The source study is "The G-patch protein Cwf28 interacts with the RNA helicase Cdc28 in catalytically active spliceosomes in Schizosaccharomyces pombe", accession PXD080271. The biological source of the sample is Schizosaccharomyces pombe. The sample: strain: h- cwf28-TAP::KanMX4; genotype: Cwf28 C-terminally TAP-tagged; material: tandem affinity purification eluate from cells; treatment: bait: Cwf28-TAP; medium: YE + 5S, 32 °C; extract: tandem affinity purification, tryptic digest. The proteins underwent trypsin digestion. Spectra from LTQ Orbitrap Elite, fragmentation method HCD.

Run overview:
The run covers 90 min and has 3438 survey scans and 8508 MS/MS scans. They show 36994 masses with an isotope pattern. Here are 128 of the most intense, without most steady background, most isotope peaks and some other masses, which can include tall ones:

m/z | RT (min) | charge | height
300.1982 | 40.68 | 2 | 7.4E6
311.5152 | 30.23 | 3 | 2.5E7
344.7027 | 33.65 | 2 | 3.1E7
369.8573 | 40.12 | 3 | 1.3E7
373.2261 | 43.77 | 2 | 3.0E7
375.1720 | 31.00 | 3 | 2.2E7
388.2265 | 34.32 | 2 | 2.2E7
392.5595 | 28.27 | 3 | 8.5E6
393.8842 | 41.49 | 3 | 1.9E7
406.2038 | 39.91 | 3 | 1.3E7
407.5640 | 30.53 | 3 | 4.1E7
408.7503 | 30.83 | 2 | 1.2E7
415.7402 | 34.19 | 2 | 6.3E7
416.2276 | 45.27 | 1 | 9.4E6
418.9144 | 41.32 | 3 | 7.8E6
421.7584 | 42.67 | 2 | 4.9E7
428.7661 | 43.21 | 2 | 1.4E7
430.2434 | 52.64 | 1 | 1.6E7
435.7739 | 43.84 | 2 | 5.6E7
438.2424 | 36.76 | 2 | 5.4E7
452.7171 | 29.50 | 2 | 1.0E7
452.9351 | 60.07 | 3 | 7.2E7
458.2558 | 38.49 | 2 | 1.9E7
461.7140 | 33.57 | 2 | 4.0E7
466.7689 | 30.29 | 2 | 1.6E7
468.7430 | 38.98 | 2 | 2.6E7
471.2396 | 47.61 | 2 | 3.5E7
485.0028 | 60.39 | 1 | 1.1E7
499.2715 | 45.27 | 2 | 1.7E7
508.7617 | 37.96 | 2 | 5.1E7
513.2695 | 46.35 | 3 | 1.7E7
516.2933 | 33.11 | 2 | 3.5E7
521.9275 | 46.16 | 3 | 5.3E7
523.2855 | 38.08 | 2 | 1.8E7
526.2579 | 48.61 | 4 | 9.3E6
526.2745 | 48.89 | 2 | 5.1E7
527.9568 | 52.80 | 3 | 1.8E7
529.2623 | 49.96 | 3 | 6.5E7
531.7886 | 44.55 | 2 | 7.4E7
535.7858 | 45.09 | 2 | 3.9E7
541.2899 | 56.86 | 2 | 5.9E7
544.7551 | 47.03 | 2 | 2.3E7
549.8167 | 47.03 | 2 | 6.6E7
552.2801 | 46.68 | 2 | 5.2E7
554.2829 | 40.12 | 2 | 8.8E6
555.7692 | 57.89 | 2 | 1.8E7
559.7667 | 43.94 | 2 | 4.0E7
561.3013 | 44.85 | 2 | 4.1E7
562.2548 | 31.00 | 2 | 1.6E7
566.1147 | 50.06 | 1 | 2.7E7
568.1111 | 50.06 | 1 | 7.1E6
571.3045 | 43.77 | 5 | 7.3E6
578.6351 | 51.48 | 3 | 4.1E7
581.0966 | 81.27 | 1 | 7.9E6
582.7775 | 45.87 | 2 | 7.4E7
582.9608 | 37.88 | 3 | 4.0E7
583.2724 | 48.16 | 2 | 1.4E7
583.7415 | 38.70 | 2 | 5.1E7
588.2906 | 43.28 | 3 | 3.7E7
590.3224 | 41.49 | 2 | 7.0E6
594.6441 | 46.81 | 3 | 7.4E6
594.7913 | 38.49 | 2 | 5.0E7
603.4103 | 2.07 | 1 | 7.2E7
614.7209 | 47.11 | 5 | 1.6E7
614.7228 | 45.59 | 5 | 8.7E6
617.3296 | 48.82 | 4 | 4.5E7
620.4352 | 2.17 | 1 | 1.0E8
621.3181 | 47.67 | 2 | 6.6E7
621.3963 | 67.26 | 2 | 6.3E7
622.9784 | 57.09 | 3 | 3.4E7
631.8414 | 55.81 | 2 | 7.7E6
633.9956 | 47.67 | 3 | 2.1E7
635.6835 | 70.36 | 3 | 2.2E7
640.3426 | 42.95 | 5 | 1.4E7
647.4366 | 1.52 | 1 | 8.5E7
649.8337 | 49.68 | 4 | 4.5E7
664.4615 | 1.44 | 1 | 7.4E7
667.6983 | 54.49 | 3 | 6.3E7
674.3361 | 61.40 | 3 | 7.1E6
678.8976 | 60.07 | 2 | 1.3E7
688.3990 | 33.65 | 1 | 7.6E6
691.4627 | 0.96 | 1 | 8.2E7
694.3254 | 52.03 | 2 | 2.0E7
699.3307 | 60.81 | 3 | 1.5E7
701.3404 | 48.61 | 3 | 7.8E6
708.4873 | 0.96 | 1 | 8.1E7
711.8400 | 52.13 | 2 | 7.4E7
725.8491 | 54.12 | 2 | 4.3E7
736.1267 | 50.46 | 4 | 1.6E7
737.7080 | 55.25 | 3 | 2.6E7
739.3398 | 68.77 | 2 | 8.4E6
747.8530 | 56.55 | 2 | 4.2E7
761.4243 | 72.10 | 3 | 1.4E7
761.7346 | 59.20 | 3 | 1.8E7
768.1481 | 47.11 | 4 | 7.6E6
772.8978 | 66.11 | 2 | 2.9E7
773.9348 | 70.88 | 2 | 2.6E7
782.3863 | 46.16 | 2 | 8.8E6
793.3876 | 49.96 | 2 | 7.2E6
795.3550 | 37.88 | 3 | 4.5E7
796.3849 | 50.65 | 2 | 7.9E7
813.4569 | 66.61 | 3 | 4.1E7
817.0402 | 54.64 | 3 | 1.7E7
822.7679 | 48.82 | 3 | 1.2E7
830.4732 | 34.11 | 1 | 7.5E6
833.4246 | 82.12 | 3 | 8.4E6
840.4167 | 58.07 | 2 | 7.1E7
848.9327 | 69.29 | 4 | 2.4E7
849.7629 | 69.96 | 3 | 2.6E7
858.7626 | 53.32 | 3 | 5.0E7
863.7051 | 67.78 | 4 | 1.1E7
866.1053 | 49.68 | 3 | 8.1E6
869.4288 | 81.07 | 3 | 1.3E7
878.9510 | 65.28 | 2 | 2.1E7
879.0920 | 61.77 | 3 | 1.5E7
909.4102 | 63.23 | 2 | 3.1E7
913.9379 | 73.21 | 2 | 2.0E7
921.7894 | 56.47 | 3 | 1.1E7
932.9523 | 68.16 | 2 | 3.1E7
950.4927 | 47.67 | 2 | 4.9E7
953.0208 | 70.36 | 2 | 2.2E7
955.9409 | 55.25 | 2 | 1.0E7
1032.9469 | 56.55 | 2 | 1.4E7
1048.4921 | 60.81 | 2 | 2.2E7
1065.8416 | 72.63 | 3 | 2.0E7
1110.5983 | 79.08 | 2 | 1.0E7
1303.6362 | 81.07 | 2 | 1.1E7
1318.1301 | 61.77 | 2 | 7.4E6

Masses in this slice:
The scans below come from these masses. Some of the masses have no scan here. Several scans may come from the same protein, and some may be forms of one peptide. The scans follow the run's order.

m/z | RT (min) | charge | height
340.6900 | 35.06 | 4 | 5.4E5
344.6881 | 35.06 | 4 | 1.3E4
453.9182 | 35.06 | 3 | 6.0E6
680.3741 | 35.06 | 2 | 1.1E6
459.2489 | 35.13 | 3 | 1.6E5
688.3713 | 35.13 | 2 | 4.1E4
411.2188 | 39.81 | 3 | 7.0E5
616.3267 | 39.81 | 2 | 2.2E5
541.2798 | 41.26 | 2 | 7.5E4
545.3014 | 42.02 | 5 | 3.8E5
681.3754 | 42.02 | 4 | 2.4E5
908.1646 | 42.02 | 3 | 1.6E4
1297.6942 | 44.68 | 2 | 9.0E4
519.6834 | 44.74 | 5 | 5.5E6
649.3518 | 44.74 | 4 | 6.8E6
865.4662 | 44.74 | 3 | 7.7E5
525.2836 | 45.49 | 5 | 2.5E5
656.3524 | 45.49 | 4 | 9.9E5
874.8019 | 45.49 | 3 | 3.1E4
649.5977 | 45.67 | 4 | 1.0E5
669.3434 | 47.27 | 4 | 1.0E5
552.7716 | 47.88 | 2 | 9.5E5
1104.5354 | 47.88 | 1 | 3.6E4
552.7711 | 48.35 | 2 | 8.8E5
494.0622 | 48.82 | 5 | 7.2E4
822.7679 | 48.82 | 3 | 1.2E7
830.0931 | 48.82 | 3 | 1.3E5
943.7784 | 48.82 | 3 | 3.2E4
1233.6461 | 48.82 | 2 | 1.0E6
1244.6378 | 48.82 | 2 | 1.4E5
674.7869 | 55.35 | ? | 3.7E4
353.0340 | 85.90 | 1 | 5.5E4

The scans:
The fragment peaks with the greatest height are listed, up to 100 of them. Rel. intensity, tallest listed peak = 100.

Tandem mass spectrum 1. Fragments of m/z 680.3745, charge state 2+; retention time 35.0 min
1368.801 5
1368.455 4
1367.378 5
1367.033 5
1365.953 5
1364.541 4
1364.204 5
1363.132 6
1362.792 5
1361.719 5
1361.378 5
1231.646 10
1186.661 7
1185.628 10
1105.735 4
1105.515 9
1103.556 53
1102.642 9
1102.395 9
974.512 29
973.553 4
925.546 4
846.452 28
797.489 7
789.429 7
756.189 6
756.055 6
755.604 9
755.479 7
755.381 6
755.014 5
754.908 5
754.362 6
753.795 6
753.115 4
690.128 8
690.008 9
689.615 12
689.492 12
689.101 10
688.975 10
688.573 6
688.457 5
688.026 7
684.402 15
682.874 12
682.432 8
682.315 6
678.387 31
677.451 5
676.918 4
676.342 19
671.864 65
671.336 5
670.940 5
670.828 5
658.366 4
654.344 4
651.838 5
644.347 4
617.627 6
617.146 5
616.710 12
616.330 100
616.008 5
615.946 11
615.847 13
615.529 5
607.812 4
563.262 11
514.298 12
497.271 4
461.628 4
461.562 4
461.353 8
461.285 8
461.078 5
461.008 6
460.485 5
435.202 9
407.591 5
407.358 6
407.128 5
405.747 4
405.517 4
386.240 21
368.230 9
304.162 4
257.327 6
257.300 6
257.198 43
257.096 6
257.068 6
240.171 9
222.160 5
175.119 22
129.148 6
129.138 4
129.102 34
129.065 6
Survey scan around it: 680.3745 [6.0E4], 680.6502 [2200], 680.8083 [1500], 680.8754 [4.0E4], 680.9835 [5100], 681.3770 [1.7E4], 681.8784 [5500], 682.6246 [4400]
Peptide matches:
#1 KKEQGILQMER: secure
From: Pre-mRNA-splicing factor ATP-dependent RNA helicase-like protein cdc28 (cdc28, Q10752)
Labelled peaks:
y1	175.119
b2-NH3	240.171
b2	257.198
y2	304.162
b3-H2O	368.230
b3	386.240
y3	435.202
b4-NH3	497.271
b4	514.298
y4	563.262
y10-NH3^2	607.812
y10^2	616.330
precursor-NH3^2	671.864
y5	676.342
b6	684.402
y6	789.429
b7	797.489
y7	846.452
b8	925.546
y8	974.512
y9	1103.556
b10	1185.628
y10	1231.646

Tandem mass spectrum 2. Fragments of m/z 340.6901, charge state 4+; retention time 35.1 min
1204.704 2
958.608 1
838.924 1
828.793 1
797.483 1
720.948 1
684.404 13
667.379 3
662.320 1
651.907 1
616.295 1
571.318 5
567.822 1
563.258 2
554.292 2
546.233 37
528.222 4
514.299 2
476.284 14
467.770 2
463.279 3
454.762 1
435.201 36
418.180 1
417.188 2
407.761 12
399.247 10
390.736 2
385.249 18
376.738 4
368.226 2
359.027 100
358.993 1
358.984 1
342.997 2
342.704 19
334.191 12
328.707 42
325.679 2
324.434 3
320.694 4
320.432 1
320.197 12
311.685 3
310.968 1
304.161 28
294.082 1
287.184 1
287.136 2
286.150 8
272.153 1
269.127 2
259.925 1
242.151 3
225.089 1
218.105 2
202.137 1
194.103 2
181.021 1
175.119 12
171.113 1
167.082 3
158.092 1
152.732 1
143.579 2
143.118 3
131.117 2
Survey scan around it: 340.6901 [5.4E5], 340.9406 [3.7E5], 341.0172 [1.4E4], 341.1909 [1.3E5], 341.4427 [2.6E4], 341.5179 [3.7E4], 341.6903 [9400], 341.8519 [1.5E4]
The same neutral mass as scan 1, at another charge and at about the same time. The peaks in common include that scan's b4, b6, b7, y1, y2, y3 and y4.
Peptide matches:
#1 KKEQGILQMER: secure
From: Pre-mRNA-splicing factor ATP-dependent RNA helicase-like protein cdc28 (cdc28, Q10752)
Labelled peaks:
GI-CO internal	143.118
y2-H2O^2	143.579
y1-NH3	158.092
GI internal	171.113
y1	175.119
y3^2	218.105
LQ internal	242.151
y2-H2O	286.150
y2-NH3	287.136
y2	304.161
b6-NH3^2	334.191
b6^2	342.704
b3-H2O	368.226
b7-NH3^2	390.736
b7^2	399.247
y3-H2O	417.188
y3-NH3	418.180
y3	435.201
b8-NH3^2	454.762
b8^2	463.279
b4	514.299
y4-NH3	546.233
b5-NH3	554.292
y4	563.258
b5	571.318
b6-NH3	667.379
b6	684.404
b7	797.483

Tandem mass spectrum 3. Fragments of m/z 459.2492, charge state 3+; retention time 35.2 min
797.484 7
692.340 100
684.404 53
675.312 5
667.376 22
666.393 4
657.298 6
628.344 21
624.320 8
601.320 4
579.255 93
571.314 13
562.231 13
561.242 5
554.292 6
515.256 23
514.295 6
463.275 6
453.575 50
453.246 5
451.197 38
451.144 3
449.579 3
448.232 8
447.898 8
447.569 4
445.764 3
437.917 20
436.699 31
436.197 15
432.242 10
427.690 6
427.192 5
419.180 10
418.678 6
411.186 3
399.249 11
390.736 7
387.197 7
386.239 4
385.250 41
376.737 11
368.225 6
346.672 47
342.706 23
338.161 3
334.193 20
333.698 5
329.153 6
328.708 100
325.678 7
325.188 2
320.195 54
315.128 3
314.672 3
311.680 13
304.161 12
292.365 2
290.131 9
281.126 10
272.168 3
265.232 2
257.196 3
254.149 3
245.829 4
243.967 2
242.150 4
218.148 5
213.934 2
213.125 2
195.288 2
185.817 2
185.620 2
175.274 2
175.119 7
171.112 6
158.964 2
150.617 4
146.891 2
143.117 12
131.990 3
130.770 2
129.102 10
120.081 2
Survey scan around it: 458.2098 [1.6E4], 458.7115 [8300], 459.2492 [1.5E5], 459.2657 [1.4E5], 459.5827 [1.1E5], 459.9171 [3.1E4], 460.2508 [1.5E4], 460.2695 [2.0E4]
Compared with scan 1, this peptide measures about 15.99 Da heavier. Recurring here: that scan's b2, b3, b4, b6, b7, y1 and y2. Shifted by that mass, divided by the ion's charge: scan 1's y3 to 451.197, y4 to 579.255, y5 to 692.340, y10^2 to 624.320.
Peptide matches:
#1 KKEQGILQM[Oxidation]ER: secure
From: Pre-mRNA-splicing factor ATP-dependent RNA helicase-like protein cdc28 (cdc28, Q10752)
Labelled peaks:
b2^2	129.102
GI-CO internal	143.117
GI internal	171.112
y1	175.119
LQ internal	242.150
b2	257.196
y4-H2O^2	281.126
y4^2	290.131
y2	304.161
y5-CH4SO^2	314.672
EQG internal	315.128
b6-H2O^2	333.698
b6-NH3^2	334.193
y5-NH3^2	338.161
b6^2	342.706
y5^2	346.672
b3-H2O	368.225
b3	386.239
y3-CH4SO	387.197
b7-NH3^2	390.736
b7^2	399.249
precursor-CH4SO^3	437.917
y3	451.197
precursor-H2O^3	453.246
precursor-NH3^3	453.575
b8^2	463.275
b4	514.295
y4-CH4SO	515.256
b5-NH3	554.292
y4-H2O	561.242
y4-NH3	562.231
b5	571.314
y4	579.255
b10^2	601.320
y10^2	624.320
y5-CH4SO	628.344
b6-H2O	666.393
b6-NH3	667.376
y5-NH3	675.312
b6	684.404
y5	692.340
b7	797.484

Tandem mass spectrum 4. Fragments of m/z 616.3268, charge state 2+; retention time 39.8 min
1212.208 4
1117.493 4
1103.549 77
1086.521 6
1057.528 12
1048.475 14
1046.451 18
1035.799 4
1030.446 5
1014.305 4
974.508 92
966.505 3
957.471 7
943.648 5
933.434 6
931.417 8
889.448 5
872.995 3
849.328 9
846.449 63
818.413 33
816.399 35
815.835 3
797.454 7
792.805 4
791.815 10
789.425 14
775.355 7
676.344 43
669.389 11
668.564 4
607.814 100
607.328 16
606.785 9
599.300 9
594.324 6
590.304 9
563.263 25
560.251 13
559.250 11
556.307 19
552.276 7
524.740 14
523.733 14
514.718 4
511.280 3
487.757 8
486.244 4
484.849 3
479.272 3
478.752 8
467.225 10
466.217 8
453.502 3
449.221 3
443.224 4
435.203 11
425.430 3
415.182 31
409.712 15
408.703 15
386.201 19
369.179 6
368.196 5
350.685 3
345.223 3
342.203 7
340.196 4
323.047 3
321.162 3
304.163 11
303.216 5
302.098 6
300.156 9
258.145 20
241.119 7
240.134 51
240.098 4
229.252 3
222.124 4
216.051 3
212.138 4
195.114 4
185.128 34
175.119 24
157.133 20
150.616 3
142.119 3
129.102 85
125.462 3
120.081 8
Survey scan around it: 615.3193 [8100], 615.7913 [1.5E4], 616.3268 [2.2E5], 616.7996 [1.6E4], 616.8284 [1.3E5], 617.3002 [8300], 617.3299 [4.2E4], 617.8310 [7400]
Compared with scan 2, the neutral mass is about 128.09 Da lighter. Shared peaks include that scan's y1, y2, y3 and y4. Shifted by that mass: that scan's b4 to 386.201 (b3 here), b5 to 443.224 (b4 here), b6 to 556.307 (b5 here), b7 to 669.389 (b6 here).
Peptide matches:
#1 KEQGILQMER: secure
From: Pre-mRNA-splicing factor ATP-dependent RNA helicase-like protein cdc28 (cdc28, Q10752)
Labelled peaks:
y1	175.119
b2-H2O	240.134
b2-NH3	241.119
b2	258.145
y2	304.163
b3-H2O	368.196
b3-NH3	369.179
b3	386.201
y3	435.203
b4	443.224
y8-H2O^2	478.752
y8^2	487.757
y9^2	552.276
b5	556.307
y4	563.263
precursor-H2O^2	607.328
precursor-NH3^2	607.814
b6	669.389
y5	676.344
y6	789.425
b7	797.454
y7	846.449
y8-NH3	957.471
y8	974.508
b9	1057.528
y9-NH3	1086.521
y9	1103.549

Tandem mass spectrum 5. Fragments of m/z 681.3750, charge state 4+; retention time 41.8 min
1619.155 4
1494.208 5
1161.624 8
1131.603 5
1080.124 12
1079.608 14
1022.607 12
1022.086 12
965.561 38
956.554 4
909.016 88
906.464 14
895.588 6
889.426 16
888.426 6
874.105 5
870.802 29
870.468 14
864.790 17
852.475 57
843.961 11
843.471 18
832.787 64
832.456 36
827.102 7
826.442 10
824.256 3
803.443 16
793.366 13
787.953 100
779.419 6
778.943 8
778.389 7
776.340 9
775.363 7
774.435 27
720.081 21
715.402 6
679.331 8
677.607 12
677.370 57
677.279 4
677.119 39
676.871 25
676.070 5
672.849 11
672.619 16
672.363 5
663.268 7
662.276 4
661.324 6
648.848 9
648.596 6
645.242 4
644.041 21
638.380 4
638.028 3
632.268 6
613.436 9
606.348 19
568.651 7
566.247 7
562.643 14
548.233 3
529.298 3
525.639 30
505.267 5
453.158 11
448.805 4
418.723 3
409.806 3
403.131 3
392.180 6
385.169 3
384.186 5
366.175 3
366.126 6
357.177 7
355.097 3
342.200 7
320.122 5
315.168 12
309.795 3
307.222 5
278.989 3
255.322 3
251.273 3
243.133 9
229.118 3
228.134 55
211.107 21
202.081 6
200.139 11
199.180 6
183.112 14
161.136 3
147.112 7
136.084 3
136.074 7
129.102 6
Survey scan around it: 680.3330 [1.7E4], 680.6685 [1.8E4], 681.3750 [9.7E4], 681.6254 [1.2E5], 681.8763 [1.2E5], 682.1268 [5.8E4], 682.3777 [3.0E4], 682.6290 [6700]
Peptide matches:
#1 LNSSYDLLIEPQSHETPGKPLKKK: secure
From: Pre-mRNA-splicing factor ATP-dependent RNA helicase-like protein cdc28 (cdc28, Q10752)
Labelled peaks:
y1-H2O	129.102
imm. Y	136.074
y1	147.112
a2	200.139
NS internal	202.081
b2-NH3	211.107
b2	228.134
DL internal	229.118
IE internal	243.133
y5^2	307.222
b3	315.168
DLL internal	342.200
SYD internal	366.126
b4-H2O	384.186
b4-NH3	385.169
YDL internal	392.180
SSYD internal	453.158
YDLL internal	505.267
y14^3	525.639
b5-NH3	548.233
y15^3	568.651
y16^3	606.348
y5	613.436
y17^3	644.041
b6-H2O	662.276
b6-NH3	663.268
precursor-H2O^4	676.871
precursor-NH3^4	677.119
precursor-NH3^4+i	677.370
y19^3	720.081
y20^3	774.435
b7-H2O	775.363
b7-NH3	776.340
y14-H2O^2	778.943
y14^2	787.953
b7	793.366
y21^3	803.443
y22^3	832.456
y22^3+i	832.787
y15-H2O^2	843.471
y15-NH3^2	843.961
y15^2	852.475
y23^3	870.468
y23^3+i	870.802
b8-NH3	889.426
b8	906.464
y16^2	909.016
y17-H2O^2	956.554
y17^2	965.561
y18^2	1022.086
y19^2	1079.608

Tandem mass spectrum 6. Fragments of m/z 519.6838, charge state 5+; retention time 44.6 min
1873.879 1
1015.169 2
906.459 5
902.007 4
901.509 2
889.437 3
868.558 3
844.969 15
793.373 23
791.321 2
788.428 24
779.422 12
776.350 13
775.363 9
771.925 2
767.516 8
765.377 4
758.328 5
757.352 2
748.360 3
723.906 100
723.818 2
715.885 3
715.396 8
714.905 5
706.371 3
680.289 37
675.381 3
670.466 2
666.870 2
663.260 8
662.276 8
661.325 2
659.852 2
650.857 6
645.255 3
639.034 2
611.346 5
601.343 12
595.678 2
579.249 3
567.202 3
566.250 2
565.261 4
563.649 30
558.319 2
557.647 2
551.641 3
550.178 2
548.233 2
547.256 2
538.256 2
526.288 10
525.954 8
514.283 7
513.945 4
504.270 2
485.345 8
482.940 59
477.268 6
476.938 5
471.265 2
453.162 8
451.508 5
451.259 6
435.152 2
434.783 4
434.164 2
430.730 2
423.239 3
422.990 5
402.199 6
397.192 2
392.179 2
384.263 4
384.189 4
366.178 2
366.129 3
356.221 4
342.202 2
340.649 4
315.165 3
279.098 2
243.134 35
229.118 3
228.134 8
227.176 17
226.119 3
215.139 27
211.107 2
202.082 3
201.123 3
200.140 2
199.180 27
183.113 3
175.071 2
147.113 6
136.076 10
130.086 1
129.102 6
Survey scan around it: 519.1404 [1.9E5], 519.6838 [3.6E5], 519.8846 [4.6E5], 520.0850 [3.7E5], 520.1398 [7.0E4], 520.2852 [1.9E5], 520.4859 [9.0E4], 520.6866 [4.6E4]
Compared with scan 5, this peptide measures about 128.09 Da lighter. Shared peaks include scan 5's b2, b3, b7, b8 and y1. Moved by the same mass, divided by the ion's charge: scan 5's y5 to 485.345 (y4 here), y14^2 to 723.906 (y13^2 here), y14^3 to 482.940 (y13^3 here), y15^2 to 788.428 (y14^2 here), y15^3 to 525.954 (y14^3 here).
Peptide matches:
#1 LNSSYDLLIEPQSHETPGKPLKK: secure
From: Pre-mRNA-splicing factor ATP-dependent RNA helicase-like protein cdc28 (cdc28, Q10752)
Labelled peaks:
y1-H2O	129.102
y1-NH3	130.086
imm. Y	136.076
y1	147.113
SS internal	175.071
LL-CO internal	199.180
a2	200.140
DL-CO internal	201.123
NS internal	202.082
b2-NH3	211.107
IE-CO internal	215.139
PQ internal	226.119
LL internal	227.176
b2	228.134
DL internal	229.118
IE internal	243.134
YD internal	279.098
b3	315.165
DLL internal	342.202
LIE internal	356.221
SYD internal	366.129
b4-H2O	384.189
y7^2	384.263
YDL internal	392.179
b4	402.199
y8^2	434.783
SSYD internal	453.162
y13^3	482.940
y4	485.345
y14^3	525.954
y14^3+i	526.288
b5-H2O	547.256
b5-NH3	548.233
y15^3	563.649
b5	565.261
PQSHE internal	579.249
y16^3	601.343
y11^2	611.346
y17^3	639.034
b6-H2O	662.276
b6-NH3	663.260
y12-NH3^2	666.870
y6	670.466
y12^2	675.381
b6	680.289
y13-H2O^2	714.905
y13-NH3^2	715.396
y13^2	723.906
a7	765.377
y7	767.516
b7-H2O	775.363
b7-NH3	776.350
y14-H2O^2	779.422
y14^2	788.428
b7	793.373
y15^2	844.969
y8	868.558
b8-NH3	889.437
y16^2	901.509
y16^2+i	902.007
b8	906.459

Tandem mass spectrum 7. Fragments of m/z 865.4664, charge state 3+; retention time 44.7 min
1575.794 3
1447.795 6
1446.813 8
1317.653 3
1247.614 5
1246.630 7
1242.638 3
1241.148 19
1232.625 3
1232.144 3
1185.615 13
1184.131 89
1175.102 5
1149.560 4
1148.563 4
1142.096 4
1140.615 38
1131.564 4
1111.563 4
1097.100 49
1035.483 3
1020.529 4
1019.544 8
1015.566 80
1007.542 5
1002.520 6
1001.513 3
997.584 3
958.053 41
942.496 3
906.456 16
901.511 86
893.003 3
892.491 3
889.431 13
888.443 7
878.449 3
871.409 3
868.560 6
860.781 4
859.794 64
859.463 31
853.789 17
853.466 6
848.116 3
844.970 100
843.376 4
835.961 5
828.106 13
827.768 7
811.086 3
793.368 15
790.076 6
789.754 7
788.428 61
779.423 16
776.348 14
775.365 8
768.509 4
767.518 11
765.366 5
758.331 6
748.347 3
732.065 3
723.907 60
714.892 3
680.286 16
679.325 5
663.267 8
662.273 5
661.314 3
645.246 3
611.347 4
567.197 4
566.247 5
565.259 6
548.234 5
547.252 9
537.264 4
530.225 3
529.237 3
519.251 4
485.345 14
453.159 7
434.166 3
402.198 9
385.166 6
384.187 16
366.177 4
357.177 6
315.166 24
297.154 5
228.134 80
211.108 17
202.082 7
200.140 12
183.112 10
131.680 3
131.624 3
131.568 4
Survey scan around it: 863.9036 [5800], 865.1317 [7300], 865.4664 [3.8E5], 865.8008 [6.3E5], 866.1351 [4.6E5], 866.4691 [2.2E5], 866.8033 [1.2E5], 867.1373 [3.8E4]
Same neutral mass as scan 6, at another charge and at about the same time. The peaks in common include scan 6's y4, y7, y8, y11^2, y13^2, y14^2, y15^2 and y16^2.
Peptide matches:
#1 LNSSYDLLIEPQSHETPGKPLKK: secure
From: Pre-mRNA-splicing factor ATP-dependent RNA helicase-like protein cdc28 (cdc28, Q10752)
Labelled peaks:
a2	200.140
NS internal	202.082
b2-NH3	211.108
b2	228.134
b3-H2O	297.154
b3	315.166
b4-H2O	384.187
b4	402.198
SSYD internal	453.159
y4	485.345
a5	537.264
b5-H2O	547.252
b5-NH3	548.234
b5	565.259
y11^2	611.347
b6-H2O	662.273
b6-NH3	663.267
b6	680.286
y13^2	723.907
y7	767.518
b7-H2O	775.365
b7-NH3	776.348
y14-H2O^2	779.423
y14^2	788.428
y21^3	789.754
b7	793.368
y22^3	827.768
y22^3+i	828.106
y15-H2O^2	835.961
y15^2	844.970
precursor-H2O^3	859.463
precursor-NH3^3	859.794
y8	868.560
b8-H2O	888.443
b8-NH3	889.431
y16-NH3^2	893.003
y16^2	901.511
b8	906.456
y17^2	958.053
b9-NH3	1002.520
y18^2	1015.566
b9	1019.544
y19^2	1097.100
b10-NH3	1131.564
y20^2	1140.615
y21^2	1184.131
y22-H2O^2	1232.144
y22^2	1241.148
y13	1446.813

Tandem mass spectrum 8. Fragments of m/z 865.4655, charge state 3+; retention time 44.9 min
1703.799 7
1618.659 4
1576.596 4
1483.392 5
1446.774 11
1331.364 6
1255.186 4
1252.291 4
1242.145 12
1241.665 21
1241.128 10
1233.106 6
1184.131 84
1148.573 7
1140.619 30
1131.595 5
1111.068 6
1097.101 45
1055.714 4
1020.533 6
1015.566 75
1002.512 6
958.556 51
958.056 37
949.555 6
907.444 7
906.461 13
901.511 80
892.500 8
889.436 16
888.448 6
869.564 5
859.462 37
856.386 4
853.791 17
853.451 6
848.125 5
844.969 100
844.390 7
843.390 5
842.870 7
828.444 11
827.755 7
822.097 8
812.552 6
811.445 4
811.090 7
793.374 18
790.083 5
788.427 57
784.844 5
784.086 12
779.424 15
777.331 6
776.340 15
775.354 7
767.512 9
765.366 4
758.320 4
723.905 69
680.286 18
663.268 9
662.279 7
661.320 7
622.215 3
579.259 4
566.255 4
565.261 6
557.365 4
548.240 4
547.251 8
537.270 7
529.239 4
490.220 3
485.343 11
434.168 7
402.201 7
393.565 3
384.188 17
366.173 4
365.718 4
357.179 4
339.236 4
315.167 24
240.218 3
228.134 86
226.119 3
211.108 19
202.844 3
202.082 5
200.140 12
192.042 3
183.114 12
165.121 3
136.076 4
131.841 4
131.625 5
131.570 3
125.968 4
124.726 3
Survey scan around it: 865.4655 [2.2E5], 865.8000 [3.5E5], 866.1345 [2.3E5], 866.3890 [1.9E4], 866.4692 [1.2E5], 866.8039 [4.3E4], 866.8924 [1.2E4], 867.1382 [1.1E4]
The same precursor as scan 7 and at about the same time. Shared peaks include scan 7's y14^2, y15^2, y16^2, y17^2, y18^2, y19^2, y20^2 and y21^2.
Peptide matches:
#1 LNSSYDLLIEPQSHETPGKPLKK: secure
From: Pre-mRNA-splicing factor ATP-dependent RNA helicase-like protein cdc28 (cdc28, Q10752)
Labelled peaks:
imm. Y	136.076
a2	200.140
NS internal	202.082
b2-NH3	211.108
PQ internal	226.119
b2	228.134
b3	315.167
KPL internal	339.236
b4-H2O	384.188
b4	402.201
y4	485.343
a5	537.270
b5-H2O	547.251
b5-NH3	548.240
b5	565.261
b6-H2O	662.279
b6-NH3	663.268
b6	680.286
y13^2	723.905
y7	767.512
b7-H2O	775.354
b7-NH3	776.340
y14-H2O^2	779.424
y14^2	788.427
b7	793.374
y15^2	844.969
precursor-H2O^3	859.462
b8-H2O	888.448
b8-NH3	889.436
y16-H2O^2	892.500
y16^2	901.511
b8	906.461
y17^2	958.056
y17^2+i	958.556
b9-NH3	1002.512
y18^2	1015.566
y19^2	1097.101
y20-H2O^2	1131.595
y20^2	1140.619
b10	1148.573
y21^2	1184.131

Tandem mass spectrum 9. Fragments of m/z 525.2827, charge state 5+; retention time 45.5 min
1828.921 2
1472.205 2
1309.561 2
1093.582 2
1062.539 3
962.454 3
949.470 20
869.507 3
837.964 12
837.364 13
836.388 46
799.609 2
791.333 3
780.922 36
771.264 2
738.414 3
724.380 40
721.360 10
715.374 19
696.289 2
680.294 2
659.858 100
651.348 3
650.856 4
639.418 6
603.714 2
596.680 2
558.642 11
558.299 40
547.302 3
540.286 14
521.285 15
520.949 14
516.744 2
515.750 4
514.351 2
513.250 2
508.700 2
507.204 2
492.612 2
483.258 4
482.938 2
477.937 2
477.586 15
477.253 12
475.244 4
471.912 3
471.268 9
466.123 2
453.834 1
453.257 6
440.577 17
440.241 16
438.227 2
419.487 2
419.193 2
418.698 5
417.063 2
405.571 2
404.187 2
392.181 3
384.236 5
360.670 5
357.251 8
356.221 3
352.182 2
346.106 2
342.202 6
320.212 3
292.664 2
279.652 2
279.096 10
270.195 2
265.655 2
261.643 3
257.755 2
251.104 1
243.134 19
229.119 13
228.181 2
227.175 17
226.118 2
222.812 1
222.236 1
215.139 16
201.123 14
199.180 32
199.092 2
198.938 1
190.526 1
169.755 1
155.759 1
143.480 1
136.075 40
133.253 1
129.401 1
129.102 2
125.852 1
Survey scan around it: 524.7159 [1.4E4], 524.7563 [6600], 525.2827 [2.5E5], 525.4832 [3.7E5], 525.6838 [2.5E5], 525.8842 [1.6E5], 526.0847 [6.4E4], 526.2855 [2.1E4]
Peptide matches:
#1 RLNSSYDLLIEPQSHETPGKPLK: secure
From: Pre-mRNA-splicing factor ATP-dependent RNA helicase-like protein cdc28 (cdc28, Q10752)
Labelled peaks:
y1-H2O	129.102
imm. Y	136.075
LL-CO internal	199.180
DL-CO internal	201.123
IE-CO internal	215.139
PQ internal	226.118
LL internal	227.175
LL internal+i	228.181
DL internal	229.119
IE internal	243.134
SY internal	251.104
b2	270.195
YD internal	279.096
b5^2	279.652
y6^2	320.212
DLL internal	342.202
b6-H2O^2	352.182
LIE internal	356.221
y3	357.251
b3	384.236
YDL internal	392.181
b7^2	418.698
y12^3	440.241
y12^3+i	440.577
b4-H2O	453.257
b4	471.268
b8^2	475.244
y13^3	483.258
y14^3	520.949
y14^3+i	521.285
b5-H2O	540.286
y10^2	547.302
b5	558.299
y15^3	558.642
y6	639.418
y12-H2O^2	650.856
y12-NH3^2	651.348
y12^2	659.858
PQSHET internal	680.294
y13-H2O^2	715.374
b6	721.360
y13^2	724.380
y14^2	780.922
b7	836.388
y8	869.507
b8	949.470

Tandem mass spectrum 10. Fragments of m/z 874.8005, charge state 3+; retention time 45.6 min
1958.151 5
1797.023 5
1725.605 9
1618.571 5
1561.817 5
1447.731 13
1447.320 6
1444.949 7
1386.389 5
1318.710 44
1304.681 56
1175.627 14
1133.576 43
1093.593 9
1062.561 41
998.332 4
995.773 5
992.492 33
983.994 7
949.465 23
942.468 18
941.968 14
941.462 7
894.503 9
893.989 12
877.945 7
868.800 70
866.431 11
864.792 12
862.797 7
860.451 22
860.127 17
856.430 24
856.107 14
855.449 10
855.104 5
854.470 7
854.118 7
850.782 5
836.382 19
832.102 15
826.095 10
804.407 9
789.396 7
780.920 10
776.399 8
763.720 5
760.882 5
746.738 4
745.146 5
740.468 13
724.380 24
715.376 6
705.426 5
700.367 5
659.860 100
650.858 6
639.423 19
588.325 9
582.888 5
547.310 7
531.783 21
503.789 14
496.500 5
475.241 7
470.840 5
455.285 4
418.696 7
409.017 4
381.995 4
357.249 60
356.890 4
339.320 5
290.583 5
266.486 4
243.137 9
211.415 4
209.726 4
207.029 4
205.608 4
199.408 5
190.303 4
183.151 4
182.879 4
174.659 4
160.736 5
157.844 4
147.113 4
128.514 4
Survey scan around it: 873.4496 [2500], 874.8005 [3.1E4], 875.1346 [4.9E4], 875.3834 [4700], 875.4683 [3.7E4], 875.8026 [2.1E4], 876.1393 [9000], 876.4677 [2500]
The same neutral mass as scan 9, at another charge and at about the same time. The peaks in common include scan 9's b8, b8^2, y3, y6, y10^2, y12^2, y13^2 and y14^2.
Peptide matches:
#1 RLNSSYDLLIEPQSHETPGKPLK: secure
From: Pre-mRNA-splicing factor ATP-dependent RNA helicase-like protein cdc28 (cdc28, Q10752)
Labelled peaks:
y1	147.113
y3	357.249
b7^2	418.696
DLLI internal	455.285
b8^2	475.241
y9^2	503.789
b9^2	531.783
y10^2	547.310
b10^2	588.325
y6	639.423
y12-H2O^2	650.858
y12^2	659.860
y13-H2O^2	715.376
y13^2	724.380
y7	740.468
y14^2	780.920
b7	836.382
precursor-H2O^3	868.800
b16^2	941.968
b16^2+i	942.468
b8	949.465
b17-NH3^2	983.994
b17^2	992.492
b9	1062.561
y10	1093.593
b20^2	1133.576
b10	1175.627
b11	1304.681
y12	1318.710
y13	1447.731

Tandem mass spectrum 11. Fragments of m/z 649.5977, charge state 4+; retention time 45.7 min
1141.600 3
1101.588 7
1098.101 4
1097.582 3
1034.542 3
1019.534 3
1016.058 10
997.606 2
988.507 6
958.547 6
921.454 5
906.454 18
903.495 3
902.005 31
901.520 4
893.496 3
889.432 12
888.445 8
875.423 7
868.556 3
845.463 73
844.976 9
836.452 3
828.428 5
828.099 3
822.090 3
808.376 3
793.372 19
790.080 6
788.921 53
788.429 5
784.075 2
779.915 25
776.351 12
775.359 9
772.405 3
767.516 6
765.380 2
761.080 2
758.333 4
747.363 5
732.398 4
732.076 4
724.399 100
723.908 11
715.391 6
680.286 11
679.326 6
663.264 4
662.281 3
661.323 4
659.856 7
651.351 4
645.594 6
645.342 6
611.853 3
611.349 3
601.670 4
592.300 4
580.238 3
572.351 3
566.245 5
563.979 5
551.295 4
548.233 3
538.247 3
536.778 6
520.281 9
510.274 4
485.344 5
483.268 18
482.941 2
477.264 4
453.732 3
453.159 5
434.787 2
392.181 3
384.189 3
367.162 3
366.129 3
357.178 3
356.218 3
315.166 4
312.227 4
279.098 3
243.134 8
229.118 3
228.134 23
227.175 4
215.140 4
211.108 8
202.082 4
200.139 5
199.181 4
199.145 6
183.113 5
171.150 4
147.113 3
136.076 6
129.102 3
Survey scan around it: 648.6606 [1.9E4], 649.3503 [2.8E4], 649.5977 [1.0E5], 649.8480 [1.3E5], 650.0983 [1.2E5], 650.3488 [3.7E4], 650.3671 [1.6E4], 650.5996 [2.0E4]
Relative to scan 6, the neutral mass is about 0.98 Da heavier. Recurring here: that scan's b7, b8, y1, y4, y7, y8, y8^2 and y11^2. Shifted by that mass, divided by the ion's charge: that scan's y13^2 to 724.399, y13^3 to 483.268, y14^2 to 788.921, y15^2 to 845.463, y15^3 to 563.979.
Peptide matches:
#1 LNSSYDLLIEPQ[Deamidated]SHETPGKPLKK: probable
From: Pre-mRNA-splicing factor ATP-dependent RNA helicase-like protein cdc28 (cdc28, Q10752)
Labelled peaks:
y1-H2O	129.102
imm. Y	136.076
y1	147.113
LL-CO internal	199.181
a2	200.139
NS internal	202.082
b2-NH3	211.108
IE-CO internal	215.140
LL internal	227.175
b2	228.134
DL internal	229.118
IE internal	243.134
YD internal	279.098
b3	315.166
LIE internal	356.218
SYD internal	366.129
b4-H2O	384.189
YDL internal	392.181
y8^2	434.787
SSYD internal	453.159
y13^3	483.268
y4	485.344
b5-NH3	548.233
y15^3	563.979
PQ[Deamidated]SHE internal	580.238
y16^3	601.670
y11^2	611.349
y11^2+i	611.853
precursor-NH3^4	645.342
precursor-NH3^4+i	645.594
b6-H2O	662.281
b6-NH3	663.264
b6	680.286
y13-H2O^2	715.391
y13^2	724.399
y20^3	761.080
a7	765.380
y7	767.516
b7-H2O	775.359
b7-NH3	776.351
y14-H2O^2	779.915
y14^2	788.921
y21^3	790.080
b7	793.372
y22^3	828.099
y22^3+i	828.428
y15-H2O^2	836.452
y15^2	845.463
y8	868.556
b8-H2O	888.445
b8-NH3	889.432
y16-NH3^2	893.496
y16^2	902.005
b8	906.454
y17^2	958.547
y9	997.606
y18^2	1016.058
b9	1019.534
y19^2	1097.582

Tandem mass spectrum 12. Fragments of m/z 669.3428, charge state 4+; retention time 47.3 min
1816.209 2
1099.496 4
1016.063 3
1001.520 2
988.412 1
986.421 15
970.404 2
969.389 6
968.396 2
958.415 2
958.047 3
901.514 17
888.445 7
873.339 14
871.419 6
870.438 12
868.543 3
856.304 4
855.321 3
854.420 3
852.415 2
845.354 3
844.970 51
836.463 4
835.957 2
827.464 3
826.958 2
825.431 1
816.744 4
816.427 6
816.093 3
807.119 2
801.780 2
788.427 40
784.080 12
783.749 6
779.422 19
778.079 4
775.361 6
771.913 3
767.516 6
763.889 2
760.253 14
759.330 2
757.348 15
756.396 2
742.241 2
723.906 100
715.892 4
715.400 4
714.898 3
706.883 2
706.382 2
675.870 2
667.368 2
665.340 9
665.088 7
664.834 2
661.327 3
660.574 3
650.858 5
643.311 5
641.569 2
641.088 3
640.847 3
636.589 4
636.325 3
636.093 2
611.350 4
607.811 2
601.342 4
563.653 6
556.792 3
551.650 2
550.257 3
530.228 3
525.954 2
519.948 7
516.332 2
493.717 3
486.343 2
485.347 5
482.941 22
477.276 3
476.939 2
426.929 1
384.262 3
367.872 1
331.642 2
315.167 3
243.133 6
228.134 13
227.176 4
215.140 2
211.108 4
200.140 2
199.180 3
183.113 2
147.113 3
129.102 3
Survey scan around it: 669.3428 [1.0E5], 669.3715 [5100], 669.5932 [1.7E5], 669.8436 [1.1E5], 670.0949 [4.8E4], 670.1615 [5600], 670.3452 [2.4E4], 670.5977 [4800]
Compared with scan 6, the neutral mass is about 79.96 Da heavier. Recurring here: scan 6's y13^2, y13^3, y14^2, y14^3, y15^2, y15^3, y16^2 and y16^3. Moved by the same mass: scan 6's b6 to 760.253, b7 to 873.339, b8 to 986.421.
Peptide matches:
#1 LNSS[Phospho]YDLLIEPQSHETPGKPLKK: probable
#2 LNS[Phospho]SYDLLIEPQSHETPGKPLKK: outside chance
From: Pre-mRNA-splicing factor ATP-dependent RNA helicase-like protein cdc28 (cdc28, Q10752)
Labelled peaks (first sequence):
y1-H2O	129.102
y1	147.113
LL-CO internal	199.180
a2	200.140
b2-NH3	211.108
IE-CO internal	215.140
LL internal	227.176
b2	228.134
IE internal	243.133
b3	315.167
y7^2	384.262
y13^3	482.941
y4	485.347
y14^3	525.954
y15^3	563.653
y16^3	601.342
y11^2	611.350
precursor-H2O^4	664.834
precursor-NH3^4	665.088
precursor-NH3^4+i	665.340
y13-H2O^2	714.898
y13-NH3^2	715.400
y13^2	723.906
b6-H2O	742.241
b6	760.253
y7	767.516
b7-H3PO4	775.361
y14-H2O^2	779.422
y14^2	788.427
y15-H2O^2	835.957
y15-NH3^2	836.463
y15^2	844.970
y22^3	854.420
b7-H2O	855.321
b7-NH3	856.304
b7	873.339
b8-H3PO4	888.445
y16^2	901.514
y17^2	958.047
b8-NH3	969.389
b8	986.421
b9-H3PO4	1001.520
b9	1099.496

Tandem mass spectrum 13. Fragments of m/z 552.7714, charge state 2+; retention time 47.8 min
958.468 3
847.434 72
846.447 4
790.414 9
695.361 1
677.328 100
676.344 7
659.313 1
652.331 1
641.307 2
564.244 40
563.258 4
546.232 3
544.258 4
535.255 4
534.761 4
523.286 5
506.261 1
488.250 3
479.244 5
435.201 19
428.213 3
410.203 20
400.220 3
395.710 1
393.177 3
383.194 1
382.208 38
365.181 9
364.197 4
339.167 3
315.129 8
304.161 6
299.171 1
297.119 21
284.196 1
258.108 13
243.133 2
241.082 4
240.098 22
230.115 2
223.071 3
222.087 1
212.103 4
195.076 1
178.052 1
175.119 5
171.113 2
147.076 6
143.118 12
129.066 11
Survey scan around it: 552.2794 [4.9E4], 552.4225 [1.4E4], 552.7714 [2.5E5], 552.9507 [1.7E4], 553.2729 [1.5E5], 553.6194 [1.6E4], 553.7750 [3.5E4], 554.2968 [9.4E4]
Compared with scan 4, this peptide measures about 127.11 Da lighter. The peaks in common include that scan's y1, y2 and y3.
Peptide matches:
#1 EQGILQ[Deamidated]MER: secure
From: Pre-mRNA-splicing factor ATP-dependent RNA helicase-like protein cdc28 (cdc28, Q10752)
Labelled peaks:
GI-CO internal	143.118
GI internal	171.113
y1	175.119
a2	230.115
b2-H2O	240.098
b2-NH3	241.082
LQ[Deamidated] internal	243.133
b2	258.108
GIL internal	284.196
b3-H2O	297.119
QGI internal	299.171
y2	304.161
b3	315.129
y5^2	339.167
y6^2	395.710
a4	400.220
b4-H2O	410.203
b4	428.213
y3	435.201
y8-H2O^2	479.244
y8^2	488.250
b5-H2O	523.286
precursor-NH3^2	544.258
y4-H2O	546.232
y4	564.244
b6-H2O	652.331
y5-H2O	659.313
y5	677.328
y6	790.414
y7	847.434
y8-NH3	958.468

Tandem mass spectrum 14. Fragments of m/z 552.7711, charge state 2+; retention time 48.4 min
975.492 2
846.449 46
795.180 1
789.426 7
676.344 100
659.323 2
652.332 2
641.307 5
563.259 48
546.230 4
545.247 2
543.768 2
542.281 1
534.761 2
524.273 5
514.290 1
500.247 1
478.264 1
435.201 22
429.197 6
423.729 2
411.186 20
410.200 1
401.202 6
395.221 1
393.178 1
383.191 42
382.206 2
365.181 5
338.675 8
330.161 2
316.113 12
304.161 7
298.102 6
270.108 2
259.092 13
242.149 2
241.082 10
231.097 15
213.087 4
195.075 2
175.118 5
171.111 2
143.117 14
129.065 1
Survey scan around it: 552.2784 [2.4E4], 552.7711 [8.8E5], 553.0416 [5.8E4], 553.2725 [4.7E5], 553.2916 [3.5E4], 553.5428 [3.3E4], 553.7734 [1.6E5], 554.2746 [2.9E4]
Same precursor as scan 13. A modification may sit on another residue here, which would move the fragments between the two sites. Recurring here: that scan's y1, y2 and y3.
Peptide matches:
#1 EQ[Deamidated]GILQMER: secure
From: Pre-mRNA-splicing factor ATP-dependent RNA helicase-like protein cdc28 (cdc28, Q10752)
Labelled peaks:
GI-CO internal	143.117
GI internal	171.111
y1	175.118
a2	231.097
b2-H2O	241.082
LQ internal	242.149
b2	259.092
b3-H2O	298.102
y2	304.161
b3	316.113
y5-NH3^2	330.161
y5^2	338.675
y6^2	395.221
a4	401.202
b4-H2O	411.186
y7^2	423.729
b4	429.197
y3	435.201
b5-H2O	524.273
b5	542.281
precursor-H2O^2	543.768
y4-H2O	545.247
y4-NH3	546.230
y4	563.259
b6-H2O	652.332
y5-NH3	659.323
y5	676.344
y6	789.426
y7	846.449
y8	975.492

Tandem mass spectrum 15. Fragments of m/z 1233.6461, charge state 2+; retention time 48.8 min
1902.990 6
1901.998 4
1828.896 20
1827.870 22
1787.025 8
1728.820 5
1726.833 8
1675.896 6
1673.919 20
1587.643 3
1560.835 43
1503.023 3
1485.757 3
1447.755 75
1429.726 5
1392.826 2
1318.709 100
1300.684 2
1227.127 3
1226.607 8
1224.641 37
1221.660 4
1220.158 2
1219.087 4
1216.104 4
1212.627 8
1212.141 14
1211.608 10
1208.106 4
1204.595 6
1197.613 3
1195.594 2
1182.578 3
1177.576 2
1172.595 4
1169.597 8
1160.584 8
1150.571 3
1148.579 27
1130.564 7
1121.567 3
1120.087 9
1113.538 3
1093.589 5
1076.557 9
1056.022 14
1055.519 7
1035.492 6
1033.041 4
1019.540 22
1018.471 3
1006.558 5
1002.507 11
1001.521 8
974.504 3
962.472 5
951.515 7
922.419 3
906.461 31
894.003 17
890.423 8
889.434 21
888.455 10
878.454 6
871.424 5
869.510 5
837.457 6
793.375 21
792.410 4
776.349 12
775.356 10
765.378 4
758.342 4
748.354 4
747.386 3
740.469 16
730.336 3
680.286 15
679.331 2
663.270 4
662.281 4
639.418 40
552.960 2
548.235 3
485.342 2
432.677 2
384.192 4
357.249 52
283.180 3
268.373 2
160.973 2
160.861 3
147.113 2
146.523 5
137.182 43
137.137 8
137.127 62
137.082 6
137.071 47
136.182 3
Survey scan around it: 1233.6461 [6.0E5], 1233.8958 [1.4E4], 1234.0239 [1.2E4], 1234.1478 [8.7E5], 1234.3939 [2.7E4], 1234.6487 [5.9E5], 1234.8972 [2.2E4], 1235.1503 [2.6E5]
Relative to scan 8, the neutral mass is about 128.10 Da lighter. Recurring here: scan 8's b6, b7, b8 and b10. Moved by the same mass, divided by the ion's charge: that scan's y4 to 357.249 (y3 here), y7 to 639.418 (y6 here), y16^2 to 837.457 (y15^2 here), y17^2 to 894.003 (y16^2 here), y18^2 to 951.515 (y17^2 here).
Peptide matches:
#1 LNSSYDLLIEPQSHETPGKPLK: secure
From: Pre-mRNA-splicing factor ATP-dependent RNA helicase-like protein cdc28 (cdc28, Q10752)
Labelled peaks:
y1	147.113
y3	357.249
b4-H2O	384.192
y4	485.342
b5-NH3	548.235
y6	639.418
b6-H2O	662.281
b6-NH3	663.270
b6	680.286
y7	740.469
a7	765.378
b7-H2O	775.356
b7-NH3	776.349
b7	793.375
y15^2	837.457
y8	869.510
b8-H2O	888.455
b8-NH3	889.434
y16^2	894.003
b8	906.461
y17^2	951.515
b9-H2O	1001.521
b9-NH3	1002.507
y9	1006.558
b9	1019.540
y18^2	1033.041
b19^2	1055.519
b19^2+i	1056.022
y19^2	1076.557
y10	1093.589
y20^2	1120.087
b10-H2O	1130.564
b10	1148.579
b21^2	1160.584
y11	1221.660
precursor-H2O^2	1224.641
y12-H2O	1300.684
y12	1318.709
y13-H2O	1429.726
y13	1447.755
y14	1560.835
y15	1673.919
b15	1726.833
y16	1787.025
b16	1827.870
y17	1901.998
y17+i	1902.990

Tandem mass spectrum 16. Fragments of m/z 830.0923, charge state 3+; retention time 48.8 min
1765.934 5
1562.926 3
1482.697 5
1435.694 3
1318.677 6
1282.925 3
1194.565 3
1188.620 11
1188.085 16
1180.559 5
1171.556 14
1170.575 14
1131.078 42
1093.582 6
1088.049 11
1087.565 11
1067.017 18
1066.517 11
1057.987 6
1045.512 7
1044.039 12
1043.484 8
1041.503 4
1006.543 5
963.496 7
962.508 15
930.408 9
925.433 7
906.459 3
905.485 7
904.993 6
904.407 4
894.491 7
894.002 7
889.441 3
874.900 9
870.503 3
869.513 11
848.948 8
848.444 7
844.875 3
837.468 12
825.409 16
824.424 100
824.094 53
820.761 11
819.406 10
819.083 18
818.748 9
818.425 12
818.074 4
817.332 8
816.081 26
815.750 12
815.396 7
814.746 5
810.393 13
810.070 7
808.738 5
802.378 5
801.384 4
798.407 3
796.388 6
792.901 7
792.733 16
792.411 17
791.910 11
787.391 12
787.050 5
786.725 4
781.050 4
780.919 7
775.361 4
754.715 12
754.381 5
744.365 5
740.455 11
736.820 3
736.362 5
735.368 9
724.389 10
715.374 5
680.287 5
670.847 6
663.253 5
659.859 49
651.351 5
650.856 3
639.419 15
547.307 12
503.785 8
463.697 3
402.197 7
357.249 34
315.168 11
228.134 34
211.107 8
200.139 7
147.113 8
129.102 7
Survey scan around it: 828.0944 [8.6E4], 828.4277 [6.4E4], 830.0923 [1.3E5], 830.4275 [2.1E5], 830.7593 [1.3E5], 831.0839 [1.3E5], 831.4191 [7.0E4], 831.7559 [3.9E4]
Against scan 15, the neutral mass is about 21.98 Da heavier. Shared peaks include scan 15's b6, b8, y1, y3, y6, y7, y8 and y10. Shifted by that mass, divided by the ion's charge: scan 15's b10 to 1170.575, b19^2 to 1066.517, y15^2 to 848.444, y16^2 to 904.993, y17^2 to 962.508.
Peptide matches:
#1 LNSSYDLLIEPQSHETPGKPLK with a sodium ion in place of a proton (+21.982 Da); the site is not settled: probable
From: Pre-mRNA-splicing factor ATP-dependent RNA helicase-like protein cdc28 (cdc28, Q10752)
Labelled peaks:
y1-H2O	129.102
y1	147.113
a2	200.139
b2-NH3	211.107
b2	228.134
b3	315.168
y3	357.249
b4	402.197
y9^2	503.785
y10^2	547.307
y6	639.419
y12-H2O^2	650.856
y12-NH3^2	651.351
y12^2	659.859
b6-NH3	663.253
b6	680.287
y13^2	735.368
y7	740.455
y20^3	754.381
y20^3+i	754.715
b7-H2O	775.361
y14^2	791.910
y14^2+i	792.411
b14-H2O^2	801.384
b14^2	810.393
precursor-H2O^3	824.094
precursor-NH3^3	824.424
y15^2	848.444
y15^2+i	848.948
y8	869.513
b15^2	874.900
b8-NH3	889.441
y16^2	904.993
b8	906.459
b16^2	925.433
y17^2	962.508
y18^2	1044.039
b19-NH3^2	1057.987
b19^2	1066.517
b19^2+i	1067.017
y19^2	1087.565
y10	1093.582
y20^2	1131.078
b10	1170.575
y21^2	1188.085
b13	1482.697

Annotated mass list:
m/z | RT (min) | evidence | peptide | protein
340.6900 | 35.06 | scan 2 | KKEQGILQMER | cdc28
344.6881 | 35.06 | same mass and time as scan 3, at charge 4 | KKEQGILQM[Oxidation]ER | cdc28
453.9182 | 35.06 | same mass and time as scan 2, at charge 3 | KKEQGILQMER | cdc28
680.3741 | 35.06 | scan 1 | KKEQGILQMER | cdc28
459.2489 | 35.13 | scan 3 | KKEQGILQM[Oxidation]ER | cdc28
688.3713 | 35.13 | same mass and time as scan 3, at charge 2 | KKEQGILQM[Oxidation]ER | cdc28
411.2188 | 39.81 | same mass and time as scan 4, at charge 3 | KEQGILQMER | cdc28
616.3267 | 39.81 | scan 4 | KEQGILQMER | cdc28
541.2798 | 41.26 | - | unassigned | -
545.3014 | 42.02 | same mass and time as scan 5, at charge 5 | LNSSYDLLIEPQSHETPGKPLKKK | cdc28
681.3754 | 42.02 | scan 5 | LNSSYDLLIEPQSHETPGKPLKKK | cdc28
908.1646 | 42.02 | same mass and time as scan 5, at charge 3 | LNSSYDLLIEPQSHETPGKPLKKK | cdc28
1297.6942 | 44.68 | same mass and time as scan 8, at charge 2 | LNSSYDLLIEPQSHETPGKPLKK | cdc28
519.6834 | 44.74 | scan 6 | LNSSYDLLIEPQSHETPGKPLKK | cdc28
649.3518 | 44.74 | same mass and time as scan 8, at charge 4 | LNSSYDLLIEPQSHETPGKPLKK | cdc28
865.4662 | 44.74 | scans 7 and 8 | LNSSYDLLIEPQSHETPGKPLKK | cdc28
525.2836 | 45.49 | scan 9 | RLNSSYDLLIEPQSHETPGKPLK | cdc28
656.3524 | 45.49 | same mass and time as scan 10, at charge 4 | RLNSSYDLLIEPQSHETPGKPLK | cdc28
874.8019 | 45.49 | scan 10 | RLNSSYDLLIEPQSHETPGKPLK | cdc28
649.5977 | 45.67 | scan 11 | LNSSYDLLIEPQ[Deamidated]SHETPGKPLKK | cdc28
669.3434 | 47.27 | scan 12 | LNSS[Phospho]YDLLIEPQSHETPGKPLKK (site uncertain) | cdc28
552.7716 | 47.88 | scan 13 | EQGILQ[Deamidated]MER | cdc28
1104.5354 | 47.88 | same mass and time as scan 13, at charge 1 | EQGILQ[Deamidated]MER | cdc28
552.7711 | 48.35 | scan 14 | EQ[Deamidated]GILQMER | cdc28
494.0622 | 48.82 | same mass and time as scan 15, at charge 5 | LNSSYDLLIEPQSHETPGKPLK | cdc28
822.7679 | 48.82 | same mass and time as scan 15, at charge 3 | LNSSYDLLIEPQSHETPGKPLK | cdc28
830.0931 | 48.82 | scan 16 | LNSSYDLLIEPQSHETPGKPLK + a sodium ion in place of a proton (+21.982 Da) (site open) | cdc28
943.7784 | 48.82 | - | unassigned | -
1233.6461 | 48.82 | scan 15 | LNSSYDLLIEPQSHETPGKPLK | cdc28
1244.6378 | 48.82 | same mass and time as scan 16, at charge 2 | LNSSYDLLIEPQSHETPGKPLK with a sodium ion in place of a proton (+21.982 Da) (unlocalised) | cdc28
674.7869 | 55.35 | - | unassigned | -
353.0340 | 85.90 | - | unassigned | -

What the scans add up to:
- Scans 1, 2, 3, 4, 5, 6, 7, 8, 9, 10, 11, 12, 13, 14, 15 and 16: 7 peptides of Pre-mRNA-splicing factor ATP-dependent RNA helicase-like protein cdc28 (cdc28, Q10752). These scans cover residues 82-116 of its 1055 residues.